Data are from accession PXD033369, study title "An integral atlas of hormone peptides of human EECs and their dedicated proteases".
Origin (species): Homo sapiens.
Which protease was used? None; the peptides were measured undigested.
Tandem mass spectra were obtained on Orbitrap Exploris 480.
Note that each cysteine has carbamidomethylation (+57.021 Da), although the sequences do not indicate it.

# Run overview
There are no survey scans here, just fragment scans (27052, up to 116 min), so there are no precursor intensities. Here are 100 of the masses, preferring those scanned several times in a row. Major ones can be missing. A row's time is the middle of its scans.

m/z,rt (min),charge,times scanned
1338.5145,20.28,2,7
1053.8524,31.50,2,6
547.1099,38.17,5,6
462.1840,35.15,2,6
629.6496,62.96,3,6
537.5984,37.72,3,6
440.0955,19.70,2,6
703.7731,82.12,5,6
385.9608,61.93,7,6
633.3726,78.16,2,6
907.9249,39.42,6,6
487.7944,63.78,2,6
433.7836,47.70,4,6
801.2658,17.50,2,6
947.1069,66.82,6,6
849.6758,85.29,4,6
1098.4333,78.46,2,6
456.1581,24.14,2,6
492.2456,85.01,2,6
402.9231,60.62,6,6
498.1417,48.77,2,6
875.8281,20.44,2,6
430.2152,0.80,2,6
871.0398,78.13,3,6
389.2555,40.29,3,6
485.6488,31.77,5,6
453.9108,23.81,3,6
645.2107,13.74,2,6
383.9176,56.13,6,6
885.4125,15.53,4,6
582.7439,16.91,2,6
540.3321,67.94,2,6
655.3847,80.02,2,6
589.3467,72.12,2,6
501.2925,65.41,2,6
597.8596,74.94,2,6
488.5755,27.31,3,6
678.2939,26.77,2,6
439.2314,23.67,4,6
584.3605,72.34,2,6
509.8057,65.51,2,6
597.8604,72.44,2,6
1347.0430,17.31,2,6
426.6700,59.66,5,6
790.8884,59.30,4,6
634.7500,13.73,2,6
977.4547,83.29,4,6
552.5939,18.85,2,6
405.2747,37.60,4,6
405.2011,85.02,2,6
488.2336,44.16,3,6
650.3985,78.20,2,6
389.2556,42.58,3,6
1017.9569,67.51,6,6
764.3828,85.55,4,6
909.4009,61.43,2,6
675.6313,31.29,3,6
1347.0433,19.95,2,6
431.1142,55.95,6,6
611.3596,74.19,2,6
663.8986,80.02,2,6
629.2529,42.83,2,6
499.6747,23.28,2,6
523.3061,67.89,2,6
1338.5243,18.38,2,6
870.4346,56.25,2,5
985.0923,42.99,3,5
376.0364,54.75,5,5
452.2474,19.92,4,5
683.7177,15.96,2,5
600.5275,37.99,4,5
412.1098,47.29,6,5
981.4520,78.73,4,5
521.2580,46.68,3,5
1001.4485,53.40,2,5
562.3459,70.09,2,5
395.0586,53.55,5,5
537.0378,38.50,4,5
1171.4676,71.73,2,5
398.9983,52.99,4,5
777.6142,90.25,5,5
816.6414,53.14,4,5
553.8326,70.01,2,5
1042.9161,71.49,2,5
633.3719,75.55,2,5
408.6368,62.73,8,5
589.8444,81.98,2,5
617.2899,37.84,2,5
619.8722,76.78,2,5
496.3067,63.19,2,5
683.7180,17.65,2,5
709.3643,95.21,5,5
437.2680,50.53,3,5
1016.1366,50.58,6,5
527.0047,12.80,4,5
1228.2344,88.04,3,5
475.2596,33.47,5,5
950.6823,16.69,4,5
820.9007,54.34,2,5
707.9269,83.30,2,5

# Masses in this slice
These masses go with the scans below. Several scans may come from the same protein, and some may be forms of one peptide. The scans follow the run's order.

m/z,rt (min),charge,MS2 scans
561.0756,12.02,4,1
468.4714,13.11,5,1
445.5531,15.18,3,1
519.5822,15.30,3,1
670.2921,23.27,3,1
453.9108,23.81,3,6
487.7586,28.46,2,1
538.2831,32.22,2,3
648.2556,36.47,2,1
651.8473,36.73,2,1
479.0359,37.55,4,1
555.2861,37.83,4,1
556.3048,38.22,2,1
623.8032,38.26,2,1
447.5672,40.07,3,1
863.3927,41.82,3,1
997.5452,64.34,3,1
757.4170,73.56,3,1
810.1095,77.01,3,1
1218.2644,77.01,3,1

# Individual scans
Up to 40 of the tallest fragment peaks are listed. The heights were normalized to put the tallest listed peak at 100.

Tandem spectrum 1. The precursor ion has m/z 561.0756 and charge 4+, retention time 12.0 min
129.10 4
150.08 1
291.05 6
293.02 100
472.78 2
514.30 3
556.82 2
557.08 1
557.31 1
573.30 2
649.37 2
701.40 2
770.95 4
Hits: {"RDTTVKPGAKKDTKDSRPKL": "60%"}
Protein: Anterior gradient protein 2 homolog (AGR2, O95994), if the peptide is right
Annotation: 472.78 [y(8)^2], 514.30 [y(14)^3], 556.82 [prec-NH3^4], 573.30 [b(5)], 649.37 [b(12)^2], 701.40 [b(6)], 770.95 [y(14)^2]

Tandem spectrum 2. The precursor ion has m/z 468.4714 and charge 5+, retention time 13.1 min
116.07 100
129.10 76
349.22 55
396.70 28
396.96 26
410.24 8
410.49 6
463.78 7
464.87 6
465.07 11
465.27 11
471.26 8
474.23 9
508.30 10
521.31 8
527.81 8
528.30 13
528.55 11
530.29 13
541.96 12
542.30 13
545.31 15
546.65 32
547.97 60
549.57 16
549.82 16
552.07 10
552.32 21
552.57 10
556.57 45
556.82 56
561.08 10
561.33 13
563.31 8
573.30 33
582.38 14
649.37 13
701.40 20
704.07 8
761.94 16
Hits: {"RDTTVKPGAKKDTKDSRPKLP": "90%"}
Protein: Anterior gradient protein 2 homolog (AGR2, O95994)
Annotation: 116.07 [y(1)], 349.22 [y(6)^2], 464.87 [prec-H2O^5], 465.07 [prec-H2O^5 M+1], 474.23 [b(4)], 521.31 [y(9)^2], 527.81 [b(10)^2], 545.31 [a(5)], 546.65 [y(15)^3], 547.97 [b(15)^3], 573.30 [b(5)], 649.37 [b(12)^2], 701.40 [b(6)], 704.07 [b(19)^3], 761.94 [y(14)-H2O^2]

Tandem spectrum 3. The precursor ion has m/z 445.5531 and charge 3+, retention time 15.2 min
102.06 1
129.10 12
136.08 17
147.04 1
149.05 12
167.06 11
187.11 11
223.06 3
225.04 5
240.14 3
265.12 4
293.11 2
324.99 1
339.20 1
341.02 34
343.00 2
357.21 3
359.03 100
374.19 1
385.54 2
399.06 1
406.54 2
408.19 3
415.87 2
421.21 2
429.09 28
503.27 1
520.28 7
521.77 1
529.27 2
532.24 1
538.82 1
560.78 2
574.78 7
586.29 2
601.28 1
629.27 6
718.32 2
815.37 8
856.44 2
Hits: {"YEKVPGEKGCPA": "99%"}
Protein: Transforming growth factor-beta-induced protein ig-h3 (TGFBI, Q15582)
Annotation: 102.06 [E immonium], 136.08 [Y immonium], 187.11 [y(2)], 265.12 [a(2)], 293.11 [b(2)], 339.20 [int. EKV-H2O], 357.21 [int. EKV], 408.19 [y(8)^2], 421.21 [b(3)], 520.28 [b(4)], 521.77 [y(10)^2], 574.78 [b(10)^2], 586.29 [y(11)^2], 629.27 [int. PGEKGC], 718.32 [y(7)], 815.37 [y(8)]

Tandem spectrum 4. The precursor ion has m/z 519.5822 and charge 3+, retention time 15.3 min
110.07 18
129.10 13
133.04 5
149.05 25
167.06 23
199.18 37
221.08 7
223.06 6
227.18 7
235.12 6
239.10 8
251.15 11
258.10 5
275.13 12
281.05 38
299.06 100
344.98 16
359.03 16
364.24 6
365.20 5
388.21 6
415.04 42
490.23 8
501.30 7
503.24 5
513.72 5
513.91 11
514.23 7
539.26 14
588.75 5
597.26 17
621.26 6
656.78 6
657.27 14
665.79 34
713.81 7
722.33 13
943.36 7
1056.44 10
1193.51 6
Hits: {"IIHHLDECPHSQA": "99%"}
Protein: Anterior gradient protein 2 homolog (AGR2, O95994)
Annotation: 110.07 [H immonium], 133.04 [C(cam) immonium], 199.18 [a(2)], 227.18 [b(2)], 251.15 [b(4)^2], 364.24 [b(3)], 365.20 [b(6)^2], 388.21 [int. IHH], 501.30 [b(4)], 503.24 [int. HHLD], 513.91 [prec-NH3^3], 539.26 [y(5)], 588.75 [y(10)-NH3^2], 597.26 [y(10)^2], 656.78 [y(11)-H2O^2], 657.27 [y(11)-NH3^2], 665.79 [y(11)^2], 713.81 [y(12)-NH3^2], 722.33 [y(12)^2], 943.36 [y(8)], 1056.44 [y(9)], 1193.51 [y(10)]

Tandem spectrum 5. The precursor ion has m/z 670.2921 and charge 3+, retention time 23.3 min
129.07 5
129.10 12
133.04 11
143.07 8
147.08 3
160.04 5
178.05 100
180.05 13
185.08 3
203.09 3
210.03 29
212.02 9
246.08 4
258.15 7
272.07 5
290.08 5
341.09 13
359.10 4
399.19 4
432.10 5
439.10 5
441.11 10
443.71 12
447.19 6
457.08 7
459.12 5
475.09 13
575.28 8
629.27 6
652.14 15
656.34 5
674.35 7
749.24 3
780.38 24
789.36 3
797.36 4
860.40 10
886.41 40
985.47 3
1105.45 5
Hits: {"ECCPGYEKVPGEKGCPAA": "90%"}
Protein: Transforming growth factor-beta-induced protein ig-h3 (TGFBI, Q15582)
Annotation: 133.04 [C(cam) immonium], 258.15 [y(3)], 272.07 [b(2)-H2O], 290.08 [b(2)], 432.10 [b(3)-H2O], 443.71 [y(9)^2], 447.19 [int. PGYE], 575.28 [int. PGYEK], 629.27 [int. PGEKGC], 674.35 [int. PGYEKV], 749.24 [b(6)-H2O], 780.38 [y(15)^2], 789.36 [y(8)], 860.40 [y(16)^2], 886.41 [y(9)], 985.47 [y(10)], 1105.45 [b(9)-H2O]

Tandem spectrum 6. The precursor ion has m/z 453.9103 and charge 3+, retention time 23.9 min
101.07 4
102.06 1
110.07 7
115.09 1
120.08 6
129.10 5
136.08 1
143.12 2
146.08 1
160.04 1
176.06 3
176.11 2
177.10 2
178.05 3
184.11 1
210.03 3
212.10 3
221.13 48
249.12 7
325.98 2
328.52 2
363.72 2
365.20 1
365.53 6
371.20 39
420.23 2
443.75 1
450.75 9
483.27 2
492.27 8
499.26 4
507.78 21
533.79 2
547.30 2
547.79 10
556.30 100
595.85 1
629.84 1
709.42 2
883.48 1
Hits: {"TFPNSSPGLRRQ": "90%"}
Protein: Cadherin-1 (CDH1, P12830)
Annotation: 101.07 [Q immonium], 120.08 [F immonium], 184.11 [int. PN-CO], 212.10 [int. PN], 221.13 [a(2)], 249.12 [b(2)], 363.72 [y(6)^2], 371.20 [y(10)^3], 420.23 [y(11)^3], 450.75 [y(8)^2], 499.26 [y(9)-NH3^2], 507.78 [y(9)^2], 547.30 [y(10)-H2O^2], 547.79 [y(10)-NH3^2], 556.30 [y(10)^2], 629.84 [y(11)^2], 709.42 [y(6)-NH3], 883.48 [y(8)-NH3]

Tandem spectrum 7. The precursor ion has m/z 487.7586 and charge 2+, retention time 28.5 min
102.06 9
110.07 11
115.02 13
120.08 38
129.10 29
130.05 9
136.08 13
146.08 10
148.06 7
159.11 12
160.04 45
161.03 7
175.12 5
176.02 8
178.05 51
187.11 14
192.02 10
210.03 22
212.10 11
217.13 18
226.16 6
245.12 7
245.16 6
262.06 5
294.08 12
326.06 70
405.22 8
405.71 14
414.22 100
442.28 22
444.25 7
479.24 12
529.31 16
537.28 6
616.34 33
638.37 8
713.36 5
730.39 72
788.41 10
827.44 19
Hits: {"FPNSSPGLR": "99%"}
Protein: Cadherin-1 (CDH1, P12830)
Annotation: 120.08 [F immonium], 175.12 [y(1)], 212.10 [int. PN], 217.13 [a(2)], 405.22 [y(8)-H2O^2], 405.71 [y(8)-NH3^2], 414.22 [y(8)^2], 442.28 [y(4)], 479.24 [prec-NH3^2], 529.31 [y(5)], 616.34 [y(6)], 713.36 [y(7)-NH3], 730.39 [y(7)], 827.44 [y(8)]

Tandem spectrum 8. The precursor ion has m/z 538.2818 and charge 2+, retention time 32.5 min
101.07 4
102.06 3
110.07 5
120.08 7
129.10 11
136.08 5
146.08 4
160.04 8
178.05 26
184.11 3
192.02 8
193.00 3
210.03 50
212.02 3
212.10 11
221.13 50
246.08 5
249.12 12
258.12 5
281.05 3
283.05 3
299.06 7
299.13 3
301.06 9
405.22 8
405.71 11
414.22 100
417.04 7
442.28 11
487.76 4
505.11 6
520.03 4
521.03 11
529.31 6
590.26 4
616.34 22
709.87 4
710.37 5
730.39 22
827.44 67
Compared with scan 7, this peptide measures about 101.05 Da heavier. The peaks in common include scan 7's y(4), y(5), y(6), y(7), y(8) and y(8)^2.
Hits: {"TFPNSSPGLR": "99%"}
Protein: Cadherin-1 (CDH1, P12830)
Annotation: 120.08 [F immonium], 184.11 [int. PN-CO], 212.10 [int. PN], 221.13 [a(2)], 249.12 [b(2)], 405.22 [y(8)-H2O^2], 405.71 [y(8)-NH3^2], 414.22 [y(8)^2], 442.28 [y(4)], 487.76 [y(9)^2], 529.31 [y(5)], 616.34 [y(6)], 730.39 [y(7)], 827.44 [y(8)]

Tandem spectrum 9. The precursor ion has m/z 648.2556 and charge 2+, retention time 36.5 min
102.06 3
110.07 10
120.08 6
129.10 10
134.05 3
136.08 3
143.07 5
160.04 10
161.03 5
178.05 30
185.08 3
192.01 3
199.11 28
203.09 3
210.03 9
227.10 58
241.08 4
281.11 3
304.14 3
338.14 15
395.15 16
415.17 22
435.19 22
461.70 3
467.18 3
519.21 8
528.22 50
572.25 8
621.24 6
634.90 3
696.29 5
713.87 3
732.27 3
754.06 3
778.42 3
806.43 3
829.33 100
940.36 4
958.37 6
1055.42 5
Hits: {"(pyro)-QEPEPCHPGFD": "99%"}
Protein: Cadherin-1 (CDH1, P12830)
Annotation: 102.06 [E immonium], 110.07 [H immonium], 120.08 [F immonium], 134.05 [y(1)], 199.11 [int. EP-CO], 227.10 [int. EP], 241.08 [b(2)], 281.11 [y(2)], 338.14 [b(3)], 395.15 [int. PCH], 415.17 [y(7)^2], 435.19 [y(4)], 467.18 [b(4)], 519.21 [y(9)-H2O^2], 528.22 [y(9)^2], 572.25 [y(5)], 621.24 [int. PEPCH], 696.29 [int. PCHPGF], 732.27 [y(6)], 829.33 [y(7)], 940.36 [b(8)-H2O], 958.37 [b(8)], 1055.42 [y(9)]

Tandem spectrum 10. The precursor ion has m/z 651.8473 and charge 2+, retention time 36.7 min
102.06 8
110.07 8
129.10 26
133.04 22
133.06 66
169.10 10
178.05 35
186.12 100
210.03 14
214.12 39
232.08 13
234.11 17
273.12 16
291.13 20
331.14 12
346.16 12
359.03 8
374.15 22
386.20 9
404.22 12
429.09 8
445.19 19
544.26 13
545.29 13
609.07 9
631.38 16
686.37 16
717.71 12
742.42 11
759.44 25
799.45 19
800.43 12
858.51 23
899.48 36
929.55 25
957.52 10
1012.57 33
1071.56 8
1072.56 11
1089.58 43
Hits: {"NVCAVQKVIGTN": "99%"}
Protein: Transforming growth factor-beta-induced protein ig-h3 (TGFBI, Q15582)
Annotation: 133.04 [C(cam) immonium], 133.06 [y(1)], 186.12 [a(2)], 214.12 [b(2)], 232.08 [int. CA], 234.11 [y(2)], 273.12 [y(3)-H2O], 291.13 [y(3)], 331.14 [int. VCA], 374.15 [b(3)], 386.20 [y(4)-H2O], 404.22 [y(4)], 445.19 [b(4)], 544.26 [b(5)], 545.29 [y(10)^2], 631.38 [y(6)], 742.42 [y(7)-NH3], 759.44 [y(7)], 858.51 [y(8)], 899.48 [b(8)], 929.55 [y(9)], 1012.57 [b(9)], 1071.56 [y(10)-H2O], 1072.56 [y(10)-NH3], 1089.58 [y(10)]

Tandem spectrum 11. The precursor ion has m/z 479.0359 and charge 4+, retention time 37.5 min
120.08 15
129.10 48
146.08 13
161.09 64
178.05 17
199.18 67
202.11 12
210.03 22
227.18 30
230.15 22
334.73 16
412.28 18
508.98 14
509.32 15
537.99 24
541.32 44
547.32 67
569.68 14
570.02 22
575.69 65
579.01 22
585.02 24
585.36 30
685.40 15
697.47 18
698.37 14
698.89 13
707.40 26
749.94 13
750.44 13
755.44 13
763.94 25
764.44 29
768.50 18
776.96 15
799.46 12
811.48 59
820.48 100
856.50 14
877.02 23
Hits: {"LITKAVAASKERNGLSLAA": "90%"}
Protein: Histone H1.5 (H1-5, P16401)
Annotation: 161.09 [y(2)], 199.18 [a(2)], 227.18 [b(2)], 230.15 [int. TK], 547.32 [b(16)^3], 585.02 [b(17)^3], 585.36 [b(17)^3 M+1], 697.47 [b(7)], 768.50 [b(8)], 776.96 [b(15)^2], 811.48 [b(16)-H2O^2], 820.48 [b(16)^2], 877.02 [b(17)^2]

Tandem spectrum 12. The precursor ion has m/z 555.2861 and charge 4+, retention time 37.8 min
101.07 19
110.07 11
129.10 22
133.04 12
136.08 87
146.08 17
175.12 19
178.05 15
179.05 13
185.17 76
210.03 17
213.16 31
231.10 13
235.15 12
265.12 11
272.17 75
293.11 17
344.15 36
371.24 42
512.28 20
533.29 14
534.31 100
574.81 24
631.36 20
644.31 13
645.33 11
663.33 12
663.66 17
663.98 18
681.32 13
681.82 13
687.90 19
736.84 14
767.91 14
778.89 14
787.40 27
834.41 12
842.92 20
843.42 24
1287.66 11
Hits: {"LVYETTDKHLSPDGQYVPR": "90%"}
Protein: Anterior gradient protein 2 homolog (AGR2, O95994)
Annotation: 101.07 [Q immonium], 110.07 [H immonium], 136.08 [Y immonium], 175.12 [y(1)], 185.17 [a(2)], 213.16 [b(2)], 231.10 [int. ET], 265.12 [int. YE-CO], 272.17 [y(2)], 293.11 [int. YE], 371.24 [y(3)], 534.31 [y(4)], 778.89 [b(14)^2], 834.41 [y(7)], 842.92 [b(15)^2], 843.42 [b(15)^2 M+1], 1287.66 [b(11)]

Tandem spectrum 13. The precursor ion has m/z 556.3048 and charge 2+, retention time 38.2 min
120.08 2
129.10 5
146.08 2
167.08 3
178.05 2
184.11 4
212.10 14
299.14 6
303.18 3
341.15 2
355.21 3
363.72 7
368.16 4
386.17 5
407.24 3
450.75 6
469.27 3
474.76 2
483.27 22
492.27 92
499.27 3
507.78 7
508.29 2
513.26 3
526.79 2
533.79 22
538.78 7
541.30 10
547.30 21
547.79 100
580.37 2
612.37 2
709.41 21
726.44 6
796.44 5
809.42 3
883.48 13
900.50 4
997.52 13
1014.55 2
Against scan 6, the neutral mass is about 248.11 Da lighter. Shared peaks include that scan's y(6)^2, y(8)^2 and y(9)^2.
Hits: {"PNSSPGLRRQ": "99%"}
Protein: Cadherin-1 (CDH1, P12830)
Annotation: 184.11 [a(2)], 212.10 [b(2)], 299.14 [b(3)], 303.18 [y(2)], 355.21 [y(6)-NH3^2], 363.72 [y(6)^2], 368.16 [b(4)-H2O], 386.17 [b(4)], 407.24 [y(7)^2], 450.75 [y(8)^2], 474.76 [b(9)-NH3^2], 483.27 [b(9)^2], 499.27 [y(9)-NH3^2], 507.78 [y(9)^2], 547.30 [prec-H2O^2], 547.79 [prec-NH3^2], 580.37 [int. PGLRR], 709.41 [y(6)-NH3], 726.44 [y(6)], 796.44 [y(7)-NH3], 809.42 [b(8)], 883.48 [y(8)-NH3], 900.50 [y(8)], 997.52 [y(9)-NH3], 1014.55 [y(9)]

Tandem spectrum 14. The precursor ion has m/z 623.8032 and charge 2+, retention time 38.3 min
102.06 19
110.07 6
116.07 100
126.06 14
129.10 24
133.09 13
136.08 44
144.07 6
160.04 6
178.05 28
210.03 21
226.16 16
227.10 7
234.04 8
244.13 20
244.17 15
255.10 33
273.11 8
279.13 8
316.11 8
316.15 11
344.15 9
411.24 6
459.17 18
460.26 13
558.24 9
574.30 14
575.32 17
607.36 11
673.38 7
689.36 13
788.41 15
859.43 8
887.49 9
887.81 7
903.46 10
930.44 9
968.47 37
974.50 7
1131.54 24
Hits: {"(ac)-TEADVNPKAYP": "99%"}
Protein: NHP2-like protein 1 (SNU13, P55769)
Annotation: 102.06 [E immonium], 116.07 [y(1)], 136.08 [Y immonium], 144.07 [b(1)], 226.16 [int. PK], 255.10 [b(2)-H2O], 273.11 [b(2)], 279.13 [y(2)], 316.15 [a(3)], 344.15 [b(3)], 411.24 [int. NPKA], 459.17 [b(4)], 460.26 [y(4)-H2O], 558.24 [b(5)], 575.32 [y(5)], 689.36 [y(6)], 903.46 [y(8)], 968.47 [b(9)], 974.50 [y(9)], 1131.54 [b(10)]

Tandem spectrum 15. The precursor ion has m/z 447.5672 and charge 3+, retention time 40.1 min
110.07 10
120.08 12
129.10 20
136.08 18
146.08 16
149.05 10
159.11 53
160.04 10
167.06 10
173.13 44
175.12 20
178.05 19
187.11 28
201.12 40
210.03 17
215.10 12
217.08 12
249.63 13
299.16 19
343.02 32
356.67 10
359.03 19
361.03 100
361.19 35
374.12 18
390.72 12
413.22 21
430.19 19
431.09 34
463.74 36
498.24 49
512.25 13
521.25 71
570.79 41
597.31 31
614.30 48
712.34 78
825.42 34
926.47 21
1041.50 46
Hits: {"LSVDTLDVHADR": "99%"}
Protein: AMP deaminase 2 (AMPD2, Q01433)
Annotation: 110.07 [H immonium], 159.11 [int. SV-CO], 173.13 [a(2)], 175.12 [y(1)], 187.11 [int. SV], 201.12 [b(2)], 215.10 [int. VD], 217.08 [int. DT], 249.63 [y(4)^2], 299.16 [y(5)^2], 356.67 [y(6)^2], 413.22 [y(7)^2], 463.74 [y(8)^2], 498.24 [y(4)], 512.25 [y(9)-H2O^2], 521.25 [y(9)^2], 570.79 [y(10)^2], 597.31 [y(5)], 614.30 [y(11)^2], 712.34 [y(6)], 825.42 [y(7)], 926.47 [y(8)], 1041.50 [y(9)]

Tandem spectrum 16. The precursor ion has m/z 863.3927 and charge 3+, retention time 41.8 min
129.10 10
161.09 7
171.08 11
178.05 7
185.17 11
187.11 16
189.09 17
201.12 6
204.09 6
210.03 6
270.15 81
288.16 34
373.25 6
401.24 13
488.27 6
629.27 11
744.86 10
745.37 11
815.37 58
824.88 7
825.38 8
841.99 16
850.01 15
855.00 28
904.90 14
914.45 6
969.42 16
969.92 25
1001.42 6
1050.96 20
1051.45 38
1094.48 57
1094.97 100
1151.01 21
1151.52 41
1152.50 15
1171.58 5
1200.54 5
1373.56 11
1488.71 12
Hits: {"STVISYECCPGYEKVPGEKGCPA": "99%"}
Protein: Transforming growth factor-beta-induced protein ig-h3 (TGFBI, Q15582)
Annotation: 161.09 [a(2)], 171.08 [b(2)-H2O], 187.11 [y(2)], 189.09 [b(2)], 201.12 [int. TV], 270.15 [b(3)-H2O], 288.16 [b(3)], 373.25 [a(4)], 401.24 [b(4)], 488.27 [b(5)], 629.27 [int. PGEKGC], 744.86 [y(14)^2], 745.37 [y(14)^2 M+1], 815.37 [y(8)], 824.88 [y(15)^2], 825.38 [y(15)^2 M+1], 904.90 [y(16)^2], 914.45 [y(9)], 969.42 [y(17)^2], 969.92 [y(17)^2 M+1], 1050.96 [y(18)^2], 1051.45 [y(18)^2 M+1], 1151.01 [y(20)^2], 1151.52 [y(20)^2 M+1], 1171.58 [y(11)], 1200.54 [y(21)^2]

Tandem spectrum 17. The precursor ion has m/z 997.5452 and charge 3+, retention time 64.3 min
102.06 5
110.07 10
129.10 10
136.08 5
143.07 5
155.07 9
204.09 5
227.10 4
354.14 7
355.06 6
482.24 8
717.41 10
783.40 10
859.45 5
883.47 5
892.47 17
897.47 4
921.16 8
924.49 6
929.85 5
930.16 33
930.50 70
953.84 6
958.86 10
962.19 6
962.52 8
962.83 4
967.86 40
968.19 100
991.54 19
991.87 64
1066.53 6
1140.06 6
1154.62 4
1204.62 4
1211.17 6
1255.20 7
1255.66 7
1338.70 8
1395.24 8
Hits: unassigned

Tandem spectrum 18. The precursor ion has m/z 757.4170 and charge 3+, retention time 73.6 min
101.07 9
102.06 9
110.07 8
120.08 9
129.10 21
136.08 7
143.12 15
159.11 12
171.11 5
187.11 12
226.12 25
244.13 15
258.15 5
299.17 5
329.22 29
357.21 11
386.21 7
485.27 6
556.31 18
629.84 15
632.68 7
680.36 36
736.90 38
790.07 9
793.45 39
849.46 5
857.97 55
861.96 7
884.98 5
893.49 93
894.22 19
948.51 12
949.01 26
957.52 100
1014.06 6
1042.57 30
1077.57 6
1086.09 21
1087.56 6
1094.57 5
Hits: {"VSGIQAELLTFPNSSPGLRRQ": "99%"}
Protein: Cadherin-1 (CDH1, P12830)
Annotation: 101.07 [Q immonium], 102.06 [E immonium], 120.08 [F immonium], 143.12 [int. GI-CO], 159.11 [a(2)], 171.11 [int. GI], 187.11 [b(2)], 226.12 [b(3)-H2O], 244.13 [b(3)], 258.15 [int. SGI], 299.17 [int. GIQ], 329.22 [a(4)], 357.21 [b(4)], 386.21 [int. SGIQ], 485.27 [b(5)], 556.31 [b(6)], 629.84 [y(11)^2], 680.36 [y(12)^2], 736.90 [y(13)^2], 793.45 [y(14)^2], 849.46 [y(15)-NH3^2], 857.97 [y(15)^2], 884.98 [y(16)-NH3^2], 893.49 [y(16)^2], 948.51 [y(17)-H2O^2], 949.01 [y(17)-NH3^2], 957.52 [y(17)^2], 1014.06 [y(18)^2], 1042.57 [y(19)^2], 1077.57 [y(20)-NH3^2], 1086.09 [y(20)^2], 1094.57 [y(10)-NH3]

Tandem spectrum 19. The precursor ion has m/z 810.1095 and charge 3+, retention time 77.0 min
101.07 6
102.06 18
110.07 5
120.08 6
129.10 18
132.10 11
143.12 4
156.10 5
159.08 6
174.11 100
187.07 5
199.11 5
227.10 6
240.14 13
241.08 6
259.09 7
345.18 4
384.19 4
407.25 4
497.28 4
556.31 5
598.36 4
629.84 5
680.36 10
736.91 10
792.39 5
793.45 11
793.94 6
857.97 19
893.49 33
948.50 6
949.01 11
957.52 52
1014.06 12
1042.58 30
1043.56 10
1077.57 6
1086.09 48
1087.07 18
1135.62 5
Compared with scan 18, this peptide measures about 158.08 Da heavier. Shared peaks include that scan's y(13)^2, y(14)^2, y(15)^2, y(16)^2, y(17)^2, y(18)^2, y(19)^2 and y(20)^2. Moved by the same mass: scan 18's b(2) to 345.18 (b(4) here).
Hits: {"ASVSGIQAELLTFPNSSPGLRRQ": "99%"}
Protein: Cadherin-1 (CDH1, P12830)
Annotation: 101.07 [Q immonium], 102.06 [E immonium], 120.08 [F immonium], 159.08 [b(2)], 240.14 [b(3)-H2O], 345.18 [b(4)], 384.19 [b(5)-H2O], 407.25 [y(7)^2], 497.28 [b(6)-H2O], 556.31 [y(10)^2], 629.84 [y(11)^2], 680.36 [y(12)^2], 736.91 [y(13)^2], 793.45 [y(14)^2], 857.97 [y(15)^2], 893.49 [y(16)^2], 949.01 [y(17)-NH3^2], 957.52 [y(17)^2], 1014.06 [y(18)^2], 1042.58 [y(19)^2], 1077.57 [y(20)-NH3^2], 1086.09 [y(20)^2], 1135.62 [y(21)^2]

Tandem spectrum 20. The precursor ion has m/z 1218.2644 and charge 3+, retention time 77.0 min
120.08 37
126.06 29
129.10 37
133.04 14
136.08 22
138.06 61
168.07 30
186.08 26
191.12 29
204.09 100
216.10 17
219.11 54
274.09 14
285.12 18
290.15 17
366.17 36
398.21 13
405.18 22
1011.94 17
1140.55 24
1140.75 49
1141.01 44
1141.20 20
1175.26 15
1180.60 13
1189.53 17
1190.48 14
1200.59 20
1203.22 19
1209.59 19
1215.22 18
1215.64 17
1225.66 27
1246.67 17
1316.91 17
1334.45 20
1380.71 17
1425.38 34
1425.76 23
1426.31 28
Hits: no confident match

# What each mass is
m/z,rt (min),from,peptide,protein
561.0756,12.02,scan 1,RDTTVKPGAKKDTKDSRPKL (uncertain),"AGR2, if the peptide is right"
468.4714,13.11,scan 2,RDTTVKPGAKKDTKDSRPKLP,AGR2
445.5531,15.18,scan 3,YEKVPGEKGCPA,TGFBI
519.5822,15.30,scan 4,IIHHLDECPHSQA,AGR2
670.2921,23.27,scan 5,ECCPGYEKVPGEKGCPAA,TGFBI
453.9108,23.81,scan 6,TFPNSSPGLRRQ,CDH1
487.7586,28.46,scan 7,FPNSSPGLR,CDH1
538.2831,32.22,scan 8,TFPNSSPGLR,CDH1
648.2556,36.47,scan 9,(pyro)-QEPEPCHPGFD,CDH1
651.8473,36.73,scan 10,NVCAVQKVIGTN,TGFBI
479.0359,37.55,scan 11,LITKAVAASKERNGLSLAA,H1-5
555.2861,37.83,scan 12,LVYETTDKHLSPDGQYVPR,AGR2
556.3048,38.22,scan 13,PNSSPGLRRQ,CDH1
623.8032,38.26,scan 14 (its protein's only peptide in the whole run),(ac)-TEADVNPKAYP,SNU13 (rests on one peptide)
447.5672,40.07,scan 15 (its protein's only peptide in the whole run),LSVDTLDVHADR,AMPD2 (rests on one peptide)
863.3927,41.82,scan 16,STVISYECCPGYEKVPGEKGCPA,TGFBI
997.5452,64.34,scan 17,not assigned,-
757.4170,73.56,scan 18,VSGIQAELLTFPNSSPGLRRQ,CDH1
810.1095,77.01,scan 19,ASVSGIQAELLTFPNSSPGLRRQ,CDH1
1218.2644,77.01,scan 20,not assigned,-

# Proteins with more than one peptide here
- Scans 2, 4 and 12: 3 peptides of Anterior gradient protein 2 homolog (AGR2, O95994). These scans cover residues 21-41, 74-86 and 109-127 of its 175 residues. Scan 1 may belong here too.
- Scans 3, 5, 10 and 16: 4 peptides of Transforming growth factor-beta-induced protein ig-h3 (TGFBI, Q15582). These scans cover residues 47-58 and 77-100 of its 683 residues.
- Scans 6, 7, 8, 9, 13, 18 and 19: 7 peptides of Cadherin-1 (CDH1, P12830). These scans cover residues 23-33 and 130-152 of its 882 residues.